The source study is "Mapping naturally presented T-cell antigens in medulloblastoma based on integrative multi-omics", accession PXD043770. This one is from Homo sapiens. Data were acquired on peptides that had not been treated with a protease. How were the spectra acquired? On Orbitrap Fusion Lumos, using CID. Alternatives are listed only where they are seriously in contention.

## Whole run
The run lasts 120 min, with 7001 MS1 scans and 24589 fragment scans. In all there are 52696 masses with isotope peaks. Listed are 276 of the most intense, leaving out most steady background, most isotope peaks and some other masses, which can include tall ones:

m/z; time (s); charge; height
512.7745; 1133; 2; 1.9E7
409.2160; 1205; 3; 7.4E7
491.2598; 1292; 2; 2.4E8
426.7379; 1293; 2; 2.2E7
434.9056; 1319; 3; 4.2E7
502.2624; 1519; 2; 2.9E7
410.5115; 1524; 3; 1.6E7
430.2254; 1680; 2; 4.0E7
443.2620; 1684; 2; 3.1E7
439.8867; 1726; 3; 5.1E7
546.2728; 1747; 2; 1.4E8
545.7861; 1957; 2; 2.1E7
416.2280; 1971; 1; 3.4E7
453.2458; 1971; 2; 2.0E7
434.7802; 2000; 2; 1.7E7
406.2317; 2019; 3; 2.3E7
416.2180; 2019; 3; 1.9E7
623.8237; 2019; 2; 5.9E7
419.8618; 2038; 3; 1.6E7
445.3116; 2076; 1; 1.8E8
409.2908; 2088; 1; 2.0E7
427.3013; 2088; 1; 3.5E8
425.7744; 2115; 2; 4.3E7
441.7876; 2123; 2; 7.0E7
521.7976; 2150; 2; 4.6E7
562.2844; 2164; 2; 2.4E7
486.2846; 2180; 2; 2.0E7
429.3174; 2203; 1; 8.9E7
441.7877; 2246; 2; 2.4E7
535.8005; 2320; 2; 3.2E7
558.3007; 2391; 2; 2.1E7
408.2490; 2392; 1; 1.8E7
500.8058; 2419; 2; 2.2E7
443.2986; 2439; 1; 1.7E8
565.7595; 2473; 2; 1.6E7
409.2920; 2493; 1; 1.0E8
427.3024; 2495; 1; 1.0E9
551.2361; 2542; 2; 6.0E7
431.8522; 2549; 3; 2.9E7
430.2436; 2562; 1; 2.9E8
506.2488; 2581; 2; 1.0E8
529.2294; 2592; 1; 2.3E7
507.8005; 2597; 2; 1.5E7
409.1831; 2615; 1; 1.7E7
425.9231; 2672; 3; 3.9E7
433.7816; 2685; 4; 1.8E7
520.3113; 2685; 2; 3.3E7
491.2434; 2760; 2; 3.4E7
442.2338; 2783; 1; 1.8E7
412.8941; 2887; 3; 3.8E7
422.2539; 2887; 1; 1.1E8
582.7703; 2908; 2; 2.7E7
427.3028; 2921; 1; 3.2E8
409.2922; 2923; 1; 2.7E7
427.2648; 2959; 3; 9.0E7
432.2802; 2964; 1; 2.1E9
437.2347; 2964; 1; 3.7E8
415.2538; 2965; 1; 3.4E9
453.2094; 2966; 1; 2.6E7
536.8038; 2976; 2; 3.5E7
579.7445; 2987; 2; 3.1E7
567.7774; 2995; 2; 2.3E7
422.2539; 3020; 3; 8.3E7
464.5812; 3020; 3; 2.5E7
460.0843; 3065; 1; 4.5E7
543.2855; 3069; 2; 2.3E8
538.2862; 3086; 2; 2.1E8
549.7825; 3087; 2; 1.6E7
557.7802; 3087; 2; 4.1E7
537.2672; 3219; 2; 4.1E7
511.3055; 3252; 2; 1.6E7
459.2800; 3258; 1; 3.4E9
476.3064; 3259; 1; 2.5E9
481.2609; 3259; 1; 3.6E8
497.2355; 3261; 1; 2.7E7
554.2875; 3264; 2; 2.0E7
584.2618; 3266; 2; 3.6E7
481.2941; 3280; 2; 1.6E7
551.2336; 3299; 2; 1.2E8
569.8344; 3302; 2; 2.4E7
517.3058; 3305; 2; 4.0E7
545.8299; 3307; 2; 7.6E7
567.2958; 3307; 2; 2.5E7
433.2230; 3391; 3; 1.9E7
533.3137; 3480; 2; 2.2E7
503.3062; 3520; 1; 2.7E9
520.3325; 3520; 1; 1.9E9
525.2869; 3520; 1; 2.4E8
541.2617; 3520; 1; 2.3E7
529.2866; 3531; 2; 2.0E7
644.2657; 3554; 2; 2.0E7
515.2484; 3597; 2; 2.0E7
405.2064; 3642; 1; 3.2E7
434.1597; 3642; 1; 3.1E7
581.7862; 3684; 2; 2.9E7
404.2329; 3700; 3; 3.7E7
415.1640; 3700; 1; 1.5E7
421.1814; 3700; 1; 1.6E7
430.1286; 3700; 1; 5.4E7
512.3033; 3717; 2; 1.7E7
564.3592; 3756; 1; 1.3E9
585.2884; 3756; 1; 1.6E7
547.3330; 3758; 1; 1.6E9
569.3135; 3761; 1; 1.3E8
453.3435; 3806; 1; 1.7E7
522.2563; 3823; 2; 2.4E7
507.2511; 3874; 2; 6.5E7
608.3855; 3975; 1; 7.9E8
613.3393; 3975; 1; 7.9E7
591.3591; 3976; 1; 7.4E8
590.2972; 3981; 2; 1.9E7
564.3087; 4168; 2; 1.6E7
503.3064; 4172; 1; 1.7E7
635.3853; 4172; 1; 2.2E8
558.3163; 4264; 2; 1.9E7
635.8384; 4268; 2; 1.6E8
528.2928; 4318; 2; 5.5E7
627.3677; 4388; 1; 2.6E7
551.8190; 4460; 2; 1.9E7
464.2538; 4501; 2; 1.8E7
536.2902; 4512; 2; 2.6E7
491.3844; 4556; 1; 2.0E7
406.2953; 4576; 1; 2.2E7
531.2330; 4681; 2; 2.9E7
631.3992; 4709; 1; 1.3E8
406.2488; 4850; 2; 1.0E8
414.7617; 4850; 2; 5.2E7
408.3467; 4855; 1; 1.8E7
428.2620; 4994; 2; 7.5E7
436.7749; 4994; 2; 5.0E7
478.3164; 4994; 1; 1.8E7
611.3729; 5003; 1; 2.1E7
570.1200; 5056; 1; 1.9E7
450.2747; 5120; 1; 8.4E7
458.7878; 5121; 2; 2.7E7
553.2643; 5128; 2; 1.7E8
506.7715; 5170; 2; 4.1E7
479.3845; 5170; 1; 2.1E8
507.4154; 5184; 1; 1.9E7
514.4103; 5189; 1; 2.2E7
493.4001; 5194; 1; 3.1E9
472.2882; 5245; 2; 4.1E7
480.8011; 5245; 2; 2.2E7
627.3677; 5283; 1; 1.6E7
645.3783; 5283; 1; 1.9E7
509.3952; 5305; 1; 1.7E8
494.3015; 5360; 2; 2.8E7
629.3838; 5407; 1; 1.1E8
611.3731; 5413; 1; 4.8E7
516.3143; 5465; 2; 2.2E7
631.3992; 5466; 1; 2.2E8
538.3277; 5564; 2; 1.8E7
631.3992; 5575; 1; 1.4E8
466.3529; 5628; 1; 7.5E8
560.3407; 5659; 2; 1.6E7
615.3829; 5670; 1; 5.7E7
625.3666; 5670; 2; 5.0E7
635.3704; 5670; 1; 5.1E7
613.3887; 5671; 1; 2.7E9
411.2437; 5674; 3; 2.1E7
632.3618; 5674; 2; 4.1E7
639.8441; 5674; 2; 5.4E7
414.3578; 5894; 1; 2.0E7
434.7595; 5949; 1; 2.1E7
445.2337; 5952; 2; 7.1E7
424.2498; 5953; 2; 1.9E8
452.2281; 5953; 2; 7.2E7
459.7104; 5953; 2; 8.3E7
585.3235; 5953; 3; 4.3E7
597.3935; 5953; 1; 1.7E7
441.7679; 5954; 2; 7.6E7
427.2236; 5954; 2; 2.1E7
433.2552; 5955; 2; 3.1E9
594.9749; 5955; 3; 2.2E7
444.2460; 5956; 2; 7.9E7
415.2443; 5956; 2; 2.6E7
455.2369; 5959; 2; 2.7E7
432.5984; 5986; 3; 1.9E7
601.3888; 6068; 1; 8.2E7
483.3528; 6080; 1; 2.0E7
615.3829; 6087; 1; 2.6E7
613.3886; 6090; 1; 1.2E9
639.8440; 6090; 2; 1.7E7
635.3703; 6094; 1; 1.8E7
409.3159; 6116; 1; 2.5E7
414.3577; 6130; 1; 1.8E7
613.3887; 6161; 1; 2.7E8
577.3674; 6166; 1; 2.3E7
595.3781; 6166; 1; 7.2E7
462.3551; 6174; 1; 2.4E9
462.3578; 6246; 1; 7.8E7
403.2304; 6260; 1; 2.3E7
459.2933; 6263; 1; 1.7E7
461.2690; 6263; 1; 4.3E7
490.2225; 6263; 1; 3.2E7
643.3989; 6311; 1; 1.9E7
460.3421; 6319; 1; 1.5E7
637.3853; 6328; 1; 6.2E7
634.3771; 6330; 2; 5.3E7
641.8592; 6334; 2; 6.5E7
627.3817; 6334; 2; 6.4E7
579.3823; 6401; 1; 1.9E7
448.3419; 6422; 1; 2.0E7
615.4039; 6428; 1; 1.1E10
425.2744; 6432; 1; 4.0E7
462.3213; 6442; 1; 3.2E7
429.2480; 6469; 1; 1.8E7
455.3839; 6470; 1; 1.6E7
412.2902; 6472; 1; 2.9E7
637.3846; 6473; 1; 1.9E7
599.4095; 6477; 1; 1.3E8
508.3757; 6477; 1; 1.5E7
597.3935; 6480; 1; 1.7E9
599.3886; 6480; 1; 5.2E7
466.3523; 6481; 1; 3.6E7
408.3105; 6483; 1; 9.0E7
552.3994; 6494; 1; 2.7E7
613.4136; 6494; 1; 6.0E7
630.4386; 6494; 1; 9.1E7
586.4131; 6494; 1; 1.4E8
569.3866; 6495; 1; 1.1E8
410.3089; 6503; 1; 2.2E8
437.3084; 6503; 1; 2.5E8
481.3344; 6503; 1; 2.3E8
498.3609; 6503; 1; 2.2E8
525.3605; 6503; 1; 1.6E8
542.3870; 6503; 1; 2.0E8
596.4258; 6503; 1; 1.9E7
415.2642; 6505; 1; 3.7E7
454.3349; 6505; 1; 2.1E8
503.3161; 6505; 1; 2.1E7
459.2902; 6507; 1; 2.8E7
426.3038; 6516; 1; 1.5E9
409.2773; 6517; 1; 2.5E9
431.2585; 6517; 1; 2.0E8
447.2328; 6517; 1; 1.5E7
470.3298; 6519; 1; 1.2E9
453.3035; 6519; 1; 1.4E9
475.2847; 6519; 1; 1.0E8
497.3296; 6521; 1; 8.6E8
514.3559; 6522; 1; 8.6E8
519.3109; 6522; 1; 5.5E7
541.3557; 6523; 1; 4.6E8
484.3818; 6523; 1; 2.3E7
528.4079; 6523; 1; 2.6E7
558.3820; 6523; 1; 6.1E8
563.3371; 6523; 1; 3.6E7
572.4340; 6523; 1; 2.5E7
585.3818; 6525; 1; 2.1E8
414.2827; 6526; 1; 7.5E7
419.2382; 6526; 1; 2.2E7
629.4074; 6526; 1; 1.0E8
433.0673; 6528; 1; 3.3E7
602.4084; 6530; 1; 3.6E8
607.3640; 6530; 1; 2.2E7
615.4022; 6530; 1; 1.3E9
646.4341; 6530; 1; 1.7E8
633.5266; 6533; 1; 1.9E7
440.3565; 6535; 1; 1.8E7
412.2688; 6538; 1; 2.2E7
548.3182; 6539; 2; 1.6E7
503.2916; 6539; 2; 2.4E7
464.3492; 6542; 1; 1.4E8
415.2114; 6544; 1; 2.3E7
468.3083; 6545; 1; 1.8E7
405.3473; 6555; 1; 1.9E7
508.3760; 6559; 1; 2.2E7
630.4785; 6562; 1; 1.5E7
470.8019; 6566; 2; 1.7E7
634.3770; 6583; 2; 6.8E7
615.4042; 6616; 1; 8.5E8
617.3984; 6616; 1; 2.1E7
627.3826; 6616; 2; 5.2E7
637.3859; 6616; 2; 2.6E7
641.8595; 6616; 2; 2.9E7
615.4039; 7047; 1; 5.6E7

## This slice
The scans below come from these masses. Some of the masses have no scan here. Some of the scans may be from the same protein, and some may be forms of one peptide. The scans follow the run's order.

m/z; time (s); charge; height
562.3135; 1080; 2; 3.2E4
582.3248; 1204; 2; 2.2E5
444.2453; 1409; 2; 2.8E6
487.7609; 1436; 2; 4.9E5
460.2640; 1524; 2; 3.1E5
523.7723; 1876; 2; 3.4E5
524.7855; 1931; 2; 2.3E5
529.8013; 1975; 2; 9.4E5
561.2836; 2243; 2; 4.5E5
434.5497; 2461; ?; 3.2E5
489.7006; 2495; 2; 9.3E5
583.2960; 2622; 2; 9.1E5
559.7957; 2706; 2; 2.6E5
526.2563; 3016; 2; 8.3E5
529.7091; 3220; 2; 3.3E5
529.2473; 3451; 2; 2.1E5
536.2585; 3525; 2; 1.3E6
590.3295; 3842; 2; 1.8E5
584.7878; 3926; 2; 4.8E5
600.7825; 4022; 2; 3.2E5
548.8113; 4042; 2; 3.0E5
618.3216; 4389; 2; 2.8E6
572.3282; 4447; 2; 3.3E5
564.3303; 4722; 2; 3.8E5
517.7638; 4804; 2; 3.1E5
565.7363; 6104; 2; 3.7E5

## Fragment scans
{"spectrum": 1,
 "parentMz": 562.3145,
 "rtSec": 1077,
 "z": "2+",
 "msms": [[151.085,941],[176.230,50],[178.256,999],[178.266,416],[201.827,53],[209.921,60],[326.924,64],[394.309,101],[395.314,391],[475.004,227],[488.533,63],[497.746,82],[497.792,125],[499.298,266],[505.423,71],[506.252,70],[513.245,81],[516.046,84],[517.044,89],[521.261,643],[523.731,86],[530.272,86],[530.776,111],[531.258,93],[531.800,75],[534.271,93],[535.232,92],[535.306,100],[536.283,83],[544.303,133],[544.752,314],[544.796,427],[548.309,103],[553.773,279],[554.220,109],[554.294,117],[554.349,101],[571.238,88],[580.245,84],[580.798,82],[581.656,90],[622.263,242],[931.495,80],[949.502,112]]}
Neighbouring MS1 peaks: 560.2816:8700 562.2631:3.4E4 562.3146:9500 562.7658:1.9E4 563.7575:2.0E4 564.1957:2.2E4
Identified fragments: nothing assigned
Candidate peptides: no peptide assigned

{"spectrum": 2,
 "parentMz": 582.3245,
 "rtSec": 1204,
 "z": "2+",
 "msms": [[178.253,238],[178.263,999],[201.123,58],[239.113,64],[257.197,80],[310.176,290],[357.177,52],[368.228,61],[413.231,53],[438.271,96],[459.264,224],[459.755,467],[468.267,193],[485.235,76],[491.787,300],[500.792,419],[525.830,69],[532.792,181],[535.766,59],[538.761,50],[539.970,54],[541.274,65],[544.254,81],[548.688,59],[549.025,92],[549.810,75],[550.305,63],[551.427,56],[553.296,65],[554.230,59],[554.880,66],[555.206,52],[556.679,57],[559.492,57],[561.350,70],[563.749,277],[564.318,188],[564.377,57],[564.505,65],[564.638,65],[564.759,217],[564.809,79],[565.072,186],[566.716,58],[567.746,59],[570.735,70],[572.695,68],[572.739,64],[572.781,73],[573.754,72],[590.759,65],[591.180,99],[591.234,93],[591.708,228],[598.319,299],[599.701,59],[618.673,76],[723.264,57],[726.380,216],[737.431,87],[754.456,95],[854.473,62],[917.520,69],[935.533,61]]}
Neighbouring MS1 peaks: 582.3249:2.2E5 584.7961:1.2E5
Identified fragments: 201.123 a2; 310.176 y2; 357.177 b3; 438.271 y3; 459.755 y7-NH3^2; 468.267 y7^2; 485.235 b4; 491.787 b8^2; 532.792 y8^2; 598.319 b5; 726.380 b6; 854.473 b7; 935.533 y7
Candidate peptides:
- VEQQIQKKY [0.99]

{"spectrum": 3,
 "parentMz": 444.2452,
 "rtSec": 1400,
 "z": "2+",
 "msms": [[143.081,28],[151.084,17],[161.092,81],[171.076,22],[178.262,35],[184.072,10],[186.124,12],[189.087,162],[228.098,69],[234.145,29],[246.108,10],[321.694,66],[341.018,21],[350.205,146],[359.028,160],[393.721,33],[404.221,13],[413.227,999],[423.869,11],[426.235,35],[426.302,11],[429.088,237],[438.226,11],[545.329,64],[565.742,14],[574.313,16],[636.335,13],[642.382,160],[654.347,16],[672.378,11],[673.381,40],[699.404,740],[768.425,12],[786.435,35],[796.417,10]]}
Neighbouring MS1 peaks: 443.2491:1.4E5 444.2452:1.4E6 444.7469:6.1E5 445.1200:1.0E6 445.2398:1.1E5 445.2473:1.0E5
Identified fragments: 161.092 a2; 171.076 b2-H2O; 189.087 b2; 228.098 b3-H2O; 234.145 y2; 246.108 b3; 321.694 y6^2; 350.205 y7^2; 393.721 y8^2; 545.329 y5; 636.335 b7-H2O; 642.382 y6; 654.347 b7; 699.404 y7; 768.425 y8-H2O; 786.435 y8
Candidate peptides:
- TSGPPTISK [0.99]

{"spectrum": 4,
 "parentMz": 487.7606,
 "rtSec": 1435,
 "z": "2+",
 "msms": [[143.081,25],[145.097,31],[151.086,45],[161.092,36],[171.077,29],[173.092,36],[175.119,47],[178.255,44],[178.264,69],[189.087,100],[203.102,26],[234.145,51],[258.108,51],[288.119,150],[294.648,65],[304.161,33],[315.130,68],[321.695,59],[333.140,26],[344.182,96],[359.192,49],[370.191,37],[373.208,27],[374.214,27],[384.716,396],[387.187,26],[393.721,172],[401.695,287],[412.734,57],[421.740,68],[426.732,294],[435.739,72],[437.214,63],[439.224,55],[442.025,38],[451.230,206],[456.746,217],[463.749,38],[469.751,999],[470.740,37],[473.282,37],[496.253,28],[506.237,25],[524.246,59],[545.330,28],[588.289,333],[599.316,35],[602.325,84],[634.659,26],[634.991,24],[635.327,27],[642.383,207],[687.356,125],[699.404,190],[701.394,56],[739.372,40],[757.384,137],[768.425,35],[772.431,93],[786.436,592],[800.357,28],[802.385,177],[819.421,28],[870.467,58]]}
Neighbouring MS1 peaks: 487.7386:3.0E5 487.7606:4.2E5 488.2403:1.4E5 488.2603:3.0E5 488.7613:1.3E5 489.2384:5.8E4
Against scan 3, this peptide measures about 87.03 Da heavier. The peaks in common include that scan's y2, y5, y6, y6^2, y7, y8 and y8^2. Shifted by that mass: that scan's b3 to 333.140 (b4 here).
Identified fragments: 161.092 a2; 171.077 b2-H2O; 189.087 b2; 234.145 y2; 258.108 b3-H2O; 315.130 b4-H2O; 321.695 y6^2; 333.140 b4; 384.716 y8-H2O^2; 393.721 y8^2; 545.330 y5; 642.383 y6; 699.404 y7; 768.425 y8-H2O; 786.436 y8
Candidate peptides:
- STSGPPTISK [0.99]
Probably co-isolated: TADVHFER (2+, m/z 487.74): 173.092 b2; 175.119 y1; 288.119 b3; 304.161 y2; 387.187 b4; 451.230 y3; 524.246 b5; 588.289 y4; 687.356 y5; 800.357 b7; 802.385 y6

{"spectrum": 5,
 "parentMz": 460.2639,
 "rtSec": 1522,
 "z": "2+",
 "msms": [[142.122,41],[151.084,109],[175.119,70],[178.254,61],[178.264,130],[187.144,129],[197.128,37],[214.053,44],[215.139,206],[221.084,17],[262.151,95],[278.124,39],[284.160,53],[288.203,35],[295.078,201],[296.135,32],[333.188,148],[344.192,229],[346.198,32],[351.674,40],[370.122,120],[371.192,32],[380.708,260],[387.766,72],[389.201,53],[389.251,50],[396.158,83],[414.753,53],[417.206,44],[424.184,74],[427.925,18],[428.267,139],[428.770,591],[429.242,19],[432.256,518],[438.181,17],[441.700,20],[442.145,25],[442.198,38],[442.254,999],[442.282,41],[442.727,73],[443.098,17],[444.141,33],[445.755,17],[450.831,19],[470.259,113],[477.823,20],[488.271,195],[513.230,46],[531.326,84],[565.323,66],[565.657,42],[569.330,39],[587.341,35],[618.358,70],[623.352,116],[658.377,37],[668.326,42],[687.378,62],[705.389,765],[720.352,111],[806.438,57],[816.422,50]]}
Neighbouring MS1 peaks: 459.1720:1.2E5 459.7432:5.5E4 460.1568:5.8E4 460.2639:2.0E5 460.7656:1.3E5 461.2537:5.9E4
Identified fragments: 175.119 y1; 187.144 a2; 197.128 b2-H2O; 215.139 b2; 262.151 y2; 284.160 b3-H2O; 333.188 y3; 344.192 y7-H2O^2; 371.192 b4-H2O; 389.201 b4; 432.256 y4; 470.259 b5-H2O; 488.271 b5; 531.326 y5; 569.330 b6-H2O; 587.341 b6; 618.358 y6; 658.377 b7; 687.378 y7-H2O; 705.389 y7; 806.438 y8
Candidate peptides:
- ITSSVVASR [0.99]

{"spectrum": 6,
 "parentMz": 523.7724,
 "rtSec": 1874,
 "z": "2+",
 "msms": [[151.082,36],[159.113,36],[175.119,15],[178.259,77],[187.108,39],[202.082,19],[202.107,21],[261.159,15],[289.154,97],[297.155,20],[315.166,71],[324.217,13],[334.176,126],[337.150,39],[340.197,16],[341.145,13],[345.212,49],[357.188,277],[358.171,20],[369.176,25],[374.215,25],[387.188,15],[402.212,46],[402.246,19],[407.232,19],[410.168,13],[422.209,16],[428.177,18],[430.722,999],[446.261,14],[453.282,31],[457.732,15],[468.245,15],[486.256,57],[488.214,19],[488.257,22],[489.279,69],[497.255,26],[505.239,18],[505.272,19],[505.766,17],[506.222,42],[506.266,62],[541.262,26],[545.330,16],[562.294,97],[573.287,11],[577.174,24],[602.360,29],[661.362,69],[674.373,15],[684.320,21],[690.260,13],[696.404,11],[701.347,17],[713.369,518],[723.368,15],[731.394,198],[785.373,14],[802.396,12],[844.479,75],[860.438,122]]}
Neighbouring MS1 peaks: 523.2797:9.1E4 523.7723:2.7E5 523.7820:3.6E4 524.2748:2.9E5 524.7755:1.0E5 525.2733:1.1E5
Identified fragments: 159.113 a2; 175.119 y1; 187.108 b2; 334.176 b3; 357.188 y7^2; 374.215 y4; 422.209 y8-NH3^2; 430.722 y8^2; 488.257 y5; 713.369 y7; 860.438 y8
Candidate peptides:
- SVFPQNGAAR [0.99]

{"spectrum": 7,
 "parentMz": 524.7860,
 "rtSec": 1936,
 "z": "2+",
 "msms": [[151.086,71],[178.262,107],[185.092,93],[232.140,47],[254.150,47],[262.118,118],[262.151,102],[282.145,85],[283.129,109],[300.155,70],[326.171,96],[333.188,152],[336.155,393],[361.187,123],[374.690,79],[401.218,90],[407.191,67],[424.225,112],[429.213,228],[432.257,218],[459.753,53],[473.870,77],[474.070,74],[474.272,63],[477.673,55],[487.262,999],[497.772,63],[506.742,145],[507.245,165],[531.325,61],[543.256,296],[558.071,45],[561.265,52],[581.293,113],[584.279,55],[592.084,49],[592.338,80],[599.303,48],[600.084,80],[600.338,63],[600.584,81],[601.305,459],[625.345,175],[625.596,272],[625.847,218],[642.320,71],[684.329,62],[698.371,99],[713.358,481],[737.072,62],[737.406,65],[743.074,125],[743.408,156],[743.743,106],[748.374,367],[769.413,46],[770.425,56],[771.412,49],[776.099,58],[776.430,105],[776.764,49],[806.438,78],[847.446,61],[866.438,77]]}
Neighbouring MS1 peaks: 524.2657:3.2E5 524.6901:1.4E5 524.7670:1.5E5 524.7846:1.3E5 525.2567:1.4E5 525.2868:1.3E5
Against scan 5, this peptide measures about 129.04 Da heavier. Recurring here: that scan's y2, y3, y4, y5 and y8.
Identified fragments: 262.151 y2; 326.171 b3-H2O; 333.188 y3; 432.257 y4; 531.325 y5; 599.303 b6-H2O; 698.371 b7-H2O; 769.413 b8-H2O; 806.438 y8
Candidate peptides:
- EITSSVVASR [0.90]
Probably co-isolated: EAVFNPQSR (2+, m/z 524.26): 300.155 b3; 487.262 y4; 561.265 b5; 601.305 y5; 748.374 y6; 847.446 y7

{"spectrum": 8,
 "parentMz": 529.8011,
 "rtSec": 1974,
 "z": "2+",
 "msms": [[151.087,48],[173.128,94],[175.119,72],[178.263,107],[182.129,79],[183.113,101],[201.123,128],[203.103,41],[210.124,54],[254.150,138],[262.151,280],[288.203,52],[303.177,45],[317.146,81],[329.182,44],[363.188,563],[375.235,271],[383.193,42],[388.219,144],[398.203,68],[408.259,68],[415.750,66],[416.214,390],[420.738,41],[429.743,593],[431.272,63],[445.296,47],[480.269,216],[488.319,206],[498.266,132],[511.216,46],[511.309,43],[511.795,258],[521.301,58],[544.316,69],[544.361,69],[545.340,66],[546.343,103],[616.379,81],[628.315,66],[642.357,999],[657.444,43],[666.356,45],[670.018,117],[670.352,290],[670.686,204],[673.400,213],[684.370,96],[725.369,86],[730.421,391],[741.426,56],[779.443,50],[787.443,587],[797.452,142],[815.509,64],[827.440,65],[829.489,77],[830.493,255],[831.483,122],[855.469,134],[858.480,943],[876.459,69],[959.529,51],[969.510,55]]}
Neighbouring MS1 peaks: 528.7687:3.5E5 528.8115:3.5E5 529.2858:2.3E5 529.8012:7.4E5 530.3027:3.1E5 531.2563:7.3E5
Identified fragments: 173.128 a2; 175.119 y1; 183.113 b2-H2O; 201.123 b2; 254.150 b3-H2O; 262.151 y2; 329.182 b4; 375.235 y3; 420.738 y9-H2O^2; 429.743 y9^2; 480.269 y10^2; 488.319 y4; 616.379 y5; 666.356 b8-H2O; 673.400 y6; 684.370 b8; 730.421 y7; 779.443 b9-H2O; 787.443 y8; 797.452 b9; 858.480 y9; 959.529 y10
Candidate peptides:
- VTAGGGQILSR [0.99]
Probably co-isolated: TTNVPEIQR (2+, m/z 529.29): 203.103 b2; 303.177 y2; 317.146 b3; 416.214 b4; 642.357 y5; 741.426 y6; 855.469 y7

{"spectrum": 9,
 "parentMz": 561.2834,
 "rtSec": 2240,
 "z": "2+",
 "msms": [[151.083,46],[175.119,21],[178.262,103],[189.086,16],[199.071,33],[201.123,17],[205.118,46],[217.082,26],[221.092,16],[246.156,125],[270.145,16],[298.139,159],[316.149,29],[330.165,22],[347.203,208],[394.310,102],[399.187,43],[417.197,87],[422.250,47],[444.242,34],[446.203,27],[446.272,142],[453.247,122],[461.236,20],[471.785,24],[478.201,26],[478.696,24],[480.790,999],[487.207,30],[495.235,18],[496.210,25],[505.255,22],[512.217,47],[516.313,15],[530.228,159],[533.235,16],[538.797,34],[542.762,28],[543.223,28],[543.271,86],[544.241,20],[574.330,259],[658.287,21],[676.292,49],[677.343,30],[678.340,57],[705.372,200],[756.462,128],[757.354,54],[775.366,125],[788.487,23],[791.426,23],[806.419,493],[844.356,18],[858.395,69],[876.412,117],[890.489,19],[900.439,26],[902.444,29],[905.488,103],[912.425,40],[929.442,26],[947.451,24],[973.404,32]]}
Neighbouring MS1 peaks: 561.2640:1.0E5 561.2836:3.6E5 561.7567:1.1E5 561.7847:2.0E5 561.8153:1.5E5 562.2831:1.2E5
Identified fragments: 175.119 y1; 189.086 a2; 199.071 b2-H2O; 201.123 internal TV; 217.082 b2; 246.156 y2; 298.139 b3-H2O; 316.149 b3; 347.203 y3; 399.187 b4-H2O; 417.197 b4; 444.242 y8-H2O^2; 446.272 y4; 453.247 y8^2; 530.228 b5-H2O; 574.330 y5; 658.287 b6-H2O; 676.292 b6; 705.372 y6; 757.354 b7-H2O; 775.366 b7; 806.419 y7; 858.395 b8-H2O; 876.412 b8; 905.488 y8; 929.442 b9-H2O; 947.451 b9
Candidate peptides:
- DTVTMQVTAR [0.99]

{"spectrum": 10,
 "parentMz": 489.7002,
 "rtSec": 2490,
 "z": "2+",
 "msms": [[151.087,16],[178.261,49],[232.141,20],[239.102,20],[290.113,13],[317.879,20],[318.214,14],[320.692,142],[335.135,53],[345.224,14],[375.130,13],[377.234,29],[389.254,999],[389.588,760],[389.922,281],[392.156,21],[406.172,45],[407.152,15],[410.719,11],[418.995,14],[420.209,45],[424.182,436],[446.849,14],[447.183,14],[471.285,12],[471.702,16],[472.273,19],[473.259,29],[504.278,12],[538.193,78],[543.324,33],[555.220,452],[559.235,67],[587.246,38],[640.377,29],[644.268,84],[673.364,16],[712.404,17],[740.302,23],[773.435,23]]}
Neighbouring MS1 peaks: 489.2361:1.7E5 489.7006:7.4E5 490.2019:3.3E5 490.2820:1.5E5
Identified fragments: 239.102 y2; 335.135 b3; 375.130 b4-NH3; 392.156 b4; 406.172 y4-H2O; 407.152 y4-NH3; 424.182 y4; 538.193 b5-NH3; 555.220 b5; 587.246 y5; 644.268 y6; 740.302 b7
Candidate peptides:
- GNYGYGQGY [0.99]

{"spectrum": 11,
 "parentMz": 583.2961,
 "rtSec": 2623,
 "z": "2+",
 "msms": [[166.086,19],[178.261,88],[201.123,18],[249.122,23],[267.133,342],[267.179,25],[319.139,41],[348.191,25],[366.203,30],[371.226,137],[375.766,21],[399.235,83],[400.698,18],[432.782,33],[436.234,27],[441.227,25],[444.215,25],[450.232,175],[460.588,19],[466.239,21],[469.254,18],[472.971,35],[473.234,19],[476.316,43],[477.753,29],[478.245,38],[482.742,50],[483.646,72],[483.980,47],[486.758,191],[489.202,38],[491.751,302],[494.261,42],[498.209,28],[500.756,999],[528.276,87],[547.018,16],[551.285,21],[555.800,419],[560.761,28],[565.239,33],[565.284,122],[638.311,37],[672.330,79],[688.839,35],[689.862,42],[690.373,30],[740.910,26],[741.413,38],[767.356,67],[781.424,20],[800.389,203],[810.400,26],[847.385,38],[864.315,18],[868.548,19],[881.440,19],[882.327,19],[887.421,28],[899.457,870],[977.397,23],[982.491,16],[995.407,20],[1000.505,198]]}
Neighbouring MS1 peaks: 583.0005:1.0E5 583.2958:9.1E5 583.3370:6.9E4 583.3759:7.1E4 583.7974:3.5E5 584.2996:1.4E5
Identified fragments: 166.086 y1; 201.123 internal VT; 249.122 y2-H2O; 267.133 y2; 348.191 y3-H2O; 366.203 y3; 399.235 b3; 400.698 b7^2; 441.227 b8-H2O^2; 450.232 b8^2; 491.751 b9-H2O^2; 494.261 y4; 500.756 b9^2; 528.276 b4; 638.311 y6; 672.330 b6; 767.356 y7; 800.389 b7; 881.440 b8-H2O; 899.457 b8; 982.491 b9-H2O; 1000.505 b9
Candidate peptides:
- REIEGSQVTF [0.99]

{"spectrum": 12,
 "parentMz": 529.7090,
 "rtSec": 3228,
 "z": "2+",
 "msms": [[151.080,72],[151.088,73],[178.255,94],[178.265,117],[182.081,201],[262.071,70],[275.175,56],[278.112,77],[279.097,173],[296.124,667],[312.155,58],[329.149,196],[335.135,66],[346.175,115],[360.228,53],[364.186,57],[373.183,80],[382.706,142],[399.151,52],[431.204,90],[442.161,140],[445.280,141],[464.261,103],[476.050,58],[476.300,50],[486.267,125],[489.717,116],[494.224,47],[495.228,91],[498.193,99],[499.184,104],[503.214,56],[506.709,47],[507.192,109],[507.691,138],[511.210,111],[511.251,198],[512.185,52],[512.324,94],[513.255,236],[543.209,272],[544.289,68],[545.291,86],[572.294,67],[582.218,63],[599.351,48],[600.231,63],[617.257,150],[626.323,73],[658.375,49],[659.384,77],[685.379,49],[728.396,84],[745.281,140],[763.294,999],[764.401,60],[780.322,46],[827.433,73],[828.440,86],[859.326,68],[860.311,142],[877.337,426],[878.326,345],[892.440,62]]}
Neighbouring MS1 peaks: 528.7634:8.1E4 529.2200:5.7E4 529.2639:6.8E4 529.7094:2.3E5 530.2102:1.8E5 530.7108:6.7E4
Identified fragments: 182.081 y1; 278.112 y2-H2O; 279.097 b2; 296.124 y2; 335.135 internal GYN; 442.161 b3; 499.184 y4-NH3; 543.209 b4; 582.218 b5-H2O; 600.231 b5; 617.257 y5; 745.281 b6-H2O; 763.294 b6; 780.322 y6; 859.326 b7-H2O; 860.311 b7-NH3; 877.337 b7; 878.326 y7-NH3
Candidate peptides:
- YDYTGYNY [0.99]

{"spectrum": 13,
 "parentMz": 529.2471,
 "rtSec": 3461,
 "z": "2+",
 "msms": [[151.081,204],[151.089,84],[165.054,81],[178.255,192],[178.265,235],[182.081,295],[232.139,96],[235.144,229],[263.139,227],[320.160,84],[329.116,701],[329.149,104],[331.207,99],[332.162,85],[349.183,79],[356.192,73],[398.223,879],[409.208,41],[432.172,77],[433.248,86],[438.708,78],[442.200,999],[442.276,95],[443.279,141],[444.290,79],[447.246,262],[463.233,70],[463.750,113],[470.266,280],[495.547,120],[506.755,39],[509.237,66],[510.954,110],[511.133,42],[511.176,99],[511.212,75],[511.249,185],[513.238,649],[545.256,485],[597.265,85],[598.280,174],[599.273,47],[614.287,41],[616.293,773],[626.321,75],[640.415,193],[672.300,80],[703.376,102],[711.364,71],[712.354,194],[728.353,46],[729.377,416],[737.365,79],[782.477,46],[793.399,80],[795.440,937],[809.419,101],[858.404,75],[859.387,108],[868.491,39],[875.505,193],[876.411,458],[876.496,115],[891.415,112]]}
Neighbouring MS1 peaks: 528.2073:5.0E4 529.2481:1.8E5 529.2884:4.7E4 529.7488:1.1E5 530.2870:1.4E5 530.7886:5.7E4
Identified fragments: 182.081 y1; 329.116 y2; 332.162 internal ALM(ox); 432.172 b4; 442.200 y3; 513.238 y4; 545.256 b5; 598.280 b6-H2O; 599.273 b6-NH3; 616.293 b6; 626.321 y5; 711.364 b7-H2O; 712.354 b7-NH3; 729.377 b7; 858.404 b8-H2O; 859.387 b8-NH3; 876.411 b8
Candidate peptides:
- TNSELALM(ox)Y [0.99]

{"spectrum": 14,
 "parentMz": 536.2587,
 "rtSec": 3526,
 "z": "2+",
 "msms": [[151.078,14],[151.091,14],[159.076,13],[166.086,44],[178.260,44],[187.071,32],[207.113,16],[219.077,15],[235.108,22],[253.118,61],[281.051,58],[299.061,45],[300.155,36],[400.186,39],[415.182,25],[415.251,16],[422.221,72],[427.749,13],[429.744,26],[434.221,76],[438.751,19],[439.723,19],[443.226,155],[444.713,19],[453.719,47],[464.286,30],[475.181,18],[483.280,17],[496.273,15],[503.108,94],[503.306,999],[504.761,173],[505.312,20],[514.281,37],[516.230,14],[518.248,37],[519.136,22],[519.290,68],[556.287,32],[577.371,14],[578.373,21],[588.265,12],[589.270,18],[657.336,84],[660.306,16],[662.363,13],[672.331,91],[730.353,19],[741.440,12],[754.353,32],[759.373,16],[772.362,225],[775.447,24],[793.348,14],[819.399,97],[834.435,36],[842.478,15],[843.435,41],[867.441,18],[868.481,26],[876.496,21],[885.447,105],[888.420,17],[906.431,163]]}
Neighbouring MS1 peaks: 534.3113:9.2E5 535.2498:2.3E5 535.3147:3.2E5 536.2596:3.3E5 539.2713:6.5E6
Identified fragments: 159.076 a2; 166.086 y1; 187.071 b2; 235.108 y2-H2O; 253.118 y2; 300.155 b3; 400.186 y3; 415.182 b4; 434.221 y7-H2O^2; 443.226 y7^2; 444.713 b8-H2O^2; 453.719 b8^2; 516.230 b5; 556.287 y4; 657.336 y5; 672.331 b6; 754.353 y6-H2O; 772.362 y6; 819.399 b7; 867.441 y7-H2O; 885.447 y7; 888.420 b8-H2O; 906.431 b8
Candidate peptides:
- GEIDTRFSF [0.99]

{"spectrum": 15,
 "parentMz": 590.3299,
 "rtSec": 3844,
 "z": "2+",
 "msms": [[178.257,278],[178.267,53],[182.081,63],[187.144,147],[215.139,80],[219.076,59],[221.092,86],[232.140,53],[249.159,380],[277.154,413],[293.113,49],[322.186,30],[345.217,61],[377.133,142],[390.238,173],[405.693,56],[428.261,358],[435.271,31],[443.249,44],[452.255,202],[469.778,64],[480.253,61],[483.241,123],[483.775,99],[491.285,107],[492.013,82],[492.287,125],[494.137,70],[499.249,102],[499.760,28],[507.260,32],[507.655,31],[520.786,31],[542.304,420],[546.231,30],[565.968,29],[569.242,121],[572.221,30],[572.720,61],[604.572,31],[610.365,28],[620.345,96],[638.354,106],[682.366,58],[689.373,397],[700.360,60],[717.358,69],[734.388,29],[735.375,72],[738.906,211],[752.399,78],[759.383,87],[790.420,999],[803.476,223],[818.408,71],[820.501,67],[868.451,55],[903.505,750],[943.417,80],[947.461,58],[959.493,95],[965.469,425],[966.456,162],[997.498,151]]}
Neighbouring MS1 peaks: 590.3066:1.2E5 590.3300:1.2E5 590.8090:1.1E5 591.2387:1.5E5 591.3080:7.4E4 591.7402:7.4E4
Identified fragments: 187.144 internal IT-CO; 215.139 internal IT; 232.140 y2; 249.159 a2; 277.154 b2; 390.238 b3; 428.261 y4; 443.249 y8-H2O^2; 452.255 y8^2; 491.285 b4; 542.304 y5; 620.345 b5-H2O; 638.354 b5; 689.373 y6; 734.388 b6-H2O; 735.375 b6-NH3; 752.399 b6; 790.420 y7; 903.505 y8
Candidate peptides:
- YLITFNPVGR [0.99]

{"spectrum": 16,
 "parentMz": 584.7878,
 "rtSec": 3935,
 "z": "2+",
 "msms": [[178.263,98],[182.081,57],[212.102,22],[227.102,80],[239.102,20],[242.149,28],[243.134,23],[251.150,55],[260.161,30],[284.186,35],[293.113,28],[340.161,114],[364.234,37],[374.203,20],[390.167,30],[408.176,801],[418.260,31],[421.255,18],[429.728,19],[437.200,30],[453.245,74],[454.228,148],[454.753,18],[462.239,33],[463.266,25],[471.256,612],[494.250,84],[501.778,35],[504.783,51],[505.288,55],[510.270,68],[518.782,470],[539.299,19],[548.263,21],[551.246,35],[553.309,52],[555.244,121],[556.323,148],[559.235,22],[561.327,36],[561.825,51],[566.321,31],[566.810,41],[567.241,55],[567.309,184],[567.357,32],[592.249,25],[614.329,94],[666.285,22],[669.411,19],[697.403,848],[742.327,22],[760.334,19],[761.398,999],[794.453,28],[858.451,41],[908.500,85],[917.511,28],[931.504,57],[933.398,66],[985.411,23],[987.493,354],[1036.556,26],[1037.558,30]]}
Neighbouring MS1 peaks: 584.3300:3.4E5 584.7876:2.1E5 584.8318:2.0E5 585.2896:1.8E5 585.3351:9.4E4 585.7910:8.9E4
Identified fragments: 182.081 y1; 251.150 b2; 293.113 y2-H2O; 364.234 b3; 390.167 y3-H2O; 408.176 y3; 429.728 b7^2; 494.250 b8^2; 555.244 y4; 614.329 b5; 761.398 b6; 858.451 b7; 987.493 b8
Candidate peptides:
- HLISYFPEY [0.99]
Probably co-isolated: LHLGYLPNQL (2+, m/z 584.33): 260.161 y2; 374.203 y3; 421.255 b4; 471.256 y4; 697.403 b6; 794.453 b7; 908.500 b8; 917.511 y8; 1036.556 b9

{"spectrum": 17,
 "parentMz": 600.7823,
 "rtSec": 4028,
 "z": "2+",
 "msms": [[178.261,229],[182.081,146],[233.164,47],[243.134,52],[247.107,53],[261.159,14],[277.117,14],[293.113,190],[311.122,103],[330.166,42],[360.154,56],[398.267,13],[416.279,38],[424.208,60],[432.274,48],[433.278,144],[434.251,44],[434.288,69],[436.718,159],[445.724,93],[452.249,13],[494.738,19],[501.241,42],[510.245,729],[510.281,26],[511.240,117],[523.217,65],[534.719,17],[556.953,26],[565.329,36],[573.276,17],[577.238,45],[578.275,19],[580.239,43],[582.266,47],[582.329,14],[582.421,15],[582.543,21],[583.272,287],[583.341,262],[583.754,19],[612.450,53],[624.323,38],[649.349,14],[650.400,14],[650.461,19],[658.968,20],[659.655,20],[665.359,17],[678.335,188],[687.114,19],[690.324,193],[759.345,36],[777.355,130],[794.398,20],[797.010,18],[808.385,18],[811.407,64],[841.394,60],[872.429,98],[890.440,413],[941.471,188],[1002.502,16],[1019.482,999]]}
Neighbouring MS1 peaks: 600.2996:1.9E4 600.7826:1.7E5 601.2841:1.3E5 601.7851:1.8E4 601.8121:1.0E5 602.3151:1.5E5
Identified fragments: 182.081 y1; 243.134 internal EL; 293.113 y2-H2O; 311.122 y2; 330.166 internal ELS; 424.208 y3; 436.718 b7-H2O^2; 445.724 b7^2; 501.241 b8-H2O^2; 510.245 b8^2; 511.240 y4; 577.238 b4; 624.323 y5; 690.324 b5; 759.345 b6-H2O; 777.355 b6; 872.429 b7-H2O; 890.440 b7; 1019.482 b8
Candidate peptides:
- HFYELSLEY [0.99]

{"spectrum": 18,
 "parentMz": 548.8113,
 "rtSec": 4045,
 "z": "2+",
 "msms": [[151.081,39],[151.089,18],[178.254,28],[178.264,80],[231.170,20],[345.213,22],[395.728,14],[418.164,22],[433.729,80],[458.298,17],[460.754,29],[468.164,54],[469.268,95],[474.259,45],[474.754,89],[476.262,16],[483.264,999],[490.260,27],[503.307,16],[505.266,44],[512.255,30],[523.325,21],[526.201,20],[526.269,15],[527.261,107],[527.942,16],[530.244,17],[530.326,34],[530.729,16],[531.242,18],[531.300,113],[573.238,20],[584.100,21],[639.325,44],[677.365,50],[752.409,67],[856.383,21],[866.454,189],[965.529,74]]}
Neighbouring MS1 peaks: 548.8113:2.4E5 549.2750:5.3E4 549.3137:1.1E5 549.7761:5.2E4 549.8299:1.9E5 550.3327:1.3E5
Identified fragments: 231.170 y2; 345.213 y3; 433.729 b7^2; 458.298 y4; 474.259 b8-H2O^2; 474.754 b8-NH3^2; 476.262 b4; 483.264 b8^2; 639.325 b5; 752.409 b6; 866.454 b7; 965.529 b8
Candidate peptides:
- RATFYLNVL [0.99]

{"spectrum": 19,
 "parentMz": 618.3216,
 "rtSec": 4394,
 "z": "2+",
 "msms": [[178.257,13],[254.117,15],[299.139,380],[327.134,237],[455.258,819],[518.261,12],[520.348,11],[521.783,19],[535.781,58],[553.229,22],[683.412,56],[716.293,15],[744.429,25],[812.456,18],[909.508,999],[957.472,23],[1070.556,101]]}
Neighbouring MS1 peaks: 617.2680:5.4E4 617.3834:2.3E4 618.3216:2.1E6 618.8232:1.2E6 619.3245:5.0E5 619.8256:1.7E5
Identified fragments: 299.139 a2; 327.134 b2; 455.258 y7^2; 518.261 internal PEYK; 520.348 y4; 535.781 b8^2; 553.229 b4; 683.412 y5; 716.293 b5; 744.429 internal PEYKLL; 812.456 y6; 909.508 y7; 957.472 b7; 1070.556 b8
Candidate peptides:
- YYPEYKLLF [0.99]

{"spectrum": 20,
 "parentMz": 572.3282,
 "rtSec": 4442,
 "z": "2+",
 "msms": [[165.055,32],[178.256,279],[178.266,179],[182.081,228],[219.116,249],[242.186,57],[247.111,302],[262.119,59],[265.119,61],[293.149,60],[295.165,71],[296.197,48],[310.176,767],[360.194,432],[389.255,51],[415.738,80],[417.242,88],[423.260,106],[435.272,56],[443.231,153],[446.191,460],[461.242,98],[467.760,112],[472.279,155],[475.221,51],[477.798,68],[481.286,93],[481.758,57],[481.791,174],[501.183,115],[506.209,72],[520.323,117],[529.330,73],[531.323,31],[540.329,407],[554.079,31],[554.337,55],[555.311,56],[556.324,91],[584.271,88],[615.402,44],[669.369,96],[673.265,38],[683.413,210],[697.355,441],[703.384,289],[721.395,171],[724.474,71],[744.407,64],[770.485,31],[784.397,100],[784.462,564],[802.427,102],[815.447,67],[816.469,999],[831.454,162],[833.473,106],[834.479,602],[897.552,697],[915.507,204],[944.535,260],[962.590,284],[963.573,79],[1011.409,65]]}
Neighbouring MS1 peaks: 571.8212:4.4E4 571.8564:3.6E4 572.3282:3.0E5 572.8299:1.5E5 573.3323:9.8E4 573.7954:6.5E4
Identified fragments: 182.081 y1; 219.116 a2; 242.186 internal IK; 247.111 b2; 293.149 y2-NH3; 296.197 b3-CH4SO; 310.176 y2; 360.194 b3; 389.255 internal FIK; 423.260 y3; 443.231 b4-H2O; 461.242 b4; 481.791 b8^2; 540.329 p-CH4SO^2; 683.413 y5; 703.384 b6-H2O; 721.395 b6; 770.485 b7-CH4SO; 784.462 y6; 816.469 b7-H2O; 834.479 b7; 897.552 y7
Candidate peptides:
- M(ox)VLTIFIKY [0.99]

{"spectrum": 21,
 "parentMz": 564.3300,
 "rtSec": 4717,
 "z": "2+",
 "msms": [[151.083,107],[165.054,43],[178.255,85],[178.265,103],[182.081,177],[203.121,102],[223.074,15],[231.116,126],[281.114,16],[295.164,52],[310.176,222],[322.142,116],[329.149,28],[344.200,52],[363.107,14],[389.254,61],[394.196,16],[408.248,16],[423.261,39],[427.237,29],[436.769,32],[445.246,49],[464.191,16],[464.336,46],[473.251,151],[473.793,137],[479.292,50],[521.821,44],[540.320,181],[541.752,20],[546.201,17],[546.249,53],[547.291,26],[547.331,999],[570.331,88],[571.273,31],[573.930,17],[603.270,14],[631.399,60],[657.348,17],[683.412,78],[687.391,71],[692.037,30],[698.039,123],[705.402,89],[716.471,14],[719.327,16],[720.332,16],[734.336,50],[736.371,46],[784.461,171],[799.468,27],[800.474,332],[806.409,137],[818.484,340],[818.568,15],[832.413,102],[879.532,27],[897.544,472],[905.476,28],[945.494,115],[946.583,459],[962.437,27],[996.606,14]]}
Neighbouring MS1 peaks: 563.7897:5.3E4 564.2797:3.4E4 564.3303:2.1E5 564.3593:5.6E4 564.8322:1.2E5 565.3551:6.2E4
Compared with scan 20, this peptide measures about 16.00 Da lighter. Recurring here: scan 20's y1, y2, y3, y5, y6 and y7. Moved by the same mass: that scan's b2 to 231.116, b3 to 344.200, b4 to 445.246, b6 to 705.402, b7 to 818.484.
Identified fragments: 182.081 y1; 203.121 a2; 231.116 b2; 310.176 y2; 344.200 b3; 389.254 internal FIK; 423.261 y3; 427.237 b4-H2O; 445.246 b4; 473.793 b8^2; 540.320 b5-H2O; 570.331 y4; 683.412 y5; 687.391 b6-H2O; 705.402 b6; 784.461 y6; 800.474 b7-H2O; 818.484 b7; 879.532 y7-H2O; 897.544 y7; 946.583 b8; 996.606 y8
Candidate peptides:
- MVLTIFIKY [0.99]

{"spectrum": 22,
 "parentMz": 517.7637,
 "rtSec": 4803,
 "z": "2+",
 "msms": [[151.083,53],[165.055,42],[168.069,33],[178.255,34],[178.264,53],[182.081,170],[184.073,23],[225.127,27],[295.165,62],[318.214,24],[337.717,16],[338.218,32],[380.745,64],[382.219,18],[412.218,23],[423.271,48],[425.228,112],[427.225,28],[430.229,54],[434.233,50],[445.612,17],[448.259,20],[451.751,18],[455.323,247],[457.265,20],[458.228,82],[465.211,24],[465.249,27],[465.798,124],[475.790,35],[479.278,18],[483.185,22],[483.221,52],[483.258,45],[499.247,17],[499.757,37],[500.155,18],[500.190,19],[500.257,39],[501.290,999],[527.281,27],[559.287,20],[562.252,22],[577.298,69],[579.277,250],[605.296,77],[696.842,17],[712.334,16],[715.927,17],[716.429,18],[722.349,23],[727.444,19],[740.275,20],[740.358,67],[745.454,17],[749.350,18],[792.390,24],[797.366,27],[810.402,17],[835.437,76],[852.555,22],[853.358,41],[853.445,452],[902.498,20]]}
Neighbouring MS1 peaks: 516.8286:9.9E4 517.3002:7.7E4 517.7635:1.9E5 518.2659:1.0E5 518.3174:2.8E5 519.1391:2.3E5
Identified fragments: 182.081 y1; 295.165 y2; 412.218 b5-H2O; 430.229 b5; 458.228 y3; 559.287 b6-H2O; 577.298 b6; 605.296 y4; 722.349 b7-H2O; 740.358 b7; 749.350 y6; 835.437 b8-H2O; 853.445 b8
Candidate peptides:
- TALGSFYLY [0.99]

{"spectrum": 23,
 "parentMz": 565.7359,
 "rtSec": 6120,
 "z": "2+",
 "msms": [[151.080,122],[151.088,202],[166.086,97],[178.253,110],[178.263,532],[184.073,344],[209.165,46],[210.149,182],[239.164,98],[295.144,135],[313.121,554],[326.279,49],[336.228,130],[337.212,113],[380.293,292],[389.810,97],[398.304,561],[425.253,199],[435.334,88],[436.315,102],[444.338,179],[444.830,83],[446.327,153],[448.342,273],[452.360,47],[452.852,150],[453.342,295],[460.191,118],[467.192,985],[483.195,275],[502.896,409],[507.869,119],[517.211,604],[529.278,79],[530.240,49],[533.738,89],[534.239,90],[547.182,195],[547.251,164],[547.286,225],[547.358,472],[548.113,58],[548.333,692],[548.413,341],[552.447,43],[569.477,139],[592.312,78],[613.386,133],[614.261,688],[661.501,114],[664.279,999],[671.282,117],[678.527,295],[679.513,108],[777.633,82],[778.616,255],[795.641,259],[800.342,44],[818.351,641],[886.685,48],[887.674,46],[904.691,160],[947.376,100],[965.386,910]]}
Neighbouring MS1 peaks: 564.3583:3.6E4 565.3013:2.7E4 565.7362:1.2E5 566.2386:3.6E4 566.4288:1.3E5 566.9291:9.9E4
Identified fragments: 166.086 y1; 295.144 b2; 313.121 y2; 460.191 y3; 467.192 b4; 517.211 y4; 533.738 p-CH4SO^2; 534.239 p-CH4SO^2 13C; 614.261 b5; 664.279 y5; 671.282 b6; 800.342 b7-H2O; 818.351 b7; 947.376 b8-H2O; 965.386 b8
Candidate peptides:
- FFGDFGFM(ox)F [0.99]

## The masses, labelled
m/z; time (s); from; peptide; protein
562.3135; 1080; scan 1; no label; -
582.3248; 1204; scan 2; VEQQIQKKY; SYNE2
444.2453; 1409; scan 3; TSGPPTISK; MAGEE1
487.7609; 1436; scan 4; STSGPPTISK; MAGEE1
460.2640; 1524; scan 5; ITSSVVASR; OPHN1
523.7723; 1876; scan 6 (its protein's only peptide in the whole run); SVFPQNGAAR; KAT5 (rests on one peptide)
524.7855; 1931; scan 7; EITSSVVASR; OPHN1
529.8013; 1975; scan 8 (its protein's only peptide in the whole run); VTAGGGQILSR; BARD1 (rests on one peptide)
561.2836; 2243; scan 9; DTVTMQVTAR; COPG1
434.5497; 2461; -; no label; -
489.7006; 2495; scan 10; GNYGYGQGY; HNRNPDL
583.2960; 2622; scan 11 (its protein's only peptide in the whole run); REIEGSQVTF; CTBS (rests on one peptide)
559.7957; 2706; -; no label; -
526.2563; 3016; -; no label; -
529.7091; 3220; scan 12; YDYTGYNY; HNRNPDL
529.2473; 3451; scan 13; TNSELALM(ox)Y; PDE4B (or a close relative)
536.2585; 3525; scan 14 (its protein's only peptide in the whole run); GEIDTRFSF; RABGGTB (rests on one peptide)
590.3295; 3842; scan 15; YLITFNPVGR; VIRMA
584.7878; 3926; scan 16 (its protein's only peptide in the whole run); HLISYFPEY; GNA14 (rests on one peptide)
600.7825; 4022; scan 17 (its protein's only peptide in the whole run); HFYELSLEY; ARHGAP10 (rests on one peptide)
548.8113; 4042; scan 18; RATFYLNVL; COPG1 (or a close relative)
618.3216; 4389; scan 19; YYPEYKLLF; ATP6V0D1
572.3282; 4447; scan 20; M(ox)VLTIFIKY; SYVN1
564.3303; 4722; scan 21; MVLTIFIKY; SYVN1
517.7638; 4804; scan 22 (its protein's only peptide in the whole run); TALGSFYLY; BAHD1 (rests on one peptide)
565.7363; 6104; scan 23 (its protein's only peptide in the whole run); FFGDFGFM(ox)F; DNAJB11 (rests on one peptide)

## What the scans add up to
- Scans 3 and 4: 2 peptides of Melanoma-associated antigen E1 (MAGEE1, Q9HCI5). These scans cover residues 113-122 of its 957 residues.
- Scans 5 and 7: 2 peptides of Oligophrenin-1 (OPHN1, O60890). These scans cover residues 770-779 of its 802 residues.
- Scans 9 and 18: 2 peptides of Coatomer subunit gamma-1 (COPG1, Q9Y678). These scans cover residues 527-535 and 850-859 of its 874 residues. 1 of the peptides could also come from a close relative.
- Scans 10 and 12: 2 peptides of Heterogeneous nuclear ribonucleoprotein D-like (HNRNPDL, O14979). These scans cover residues 377-393 of its 420 residues.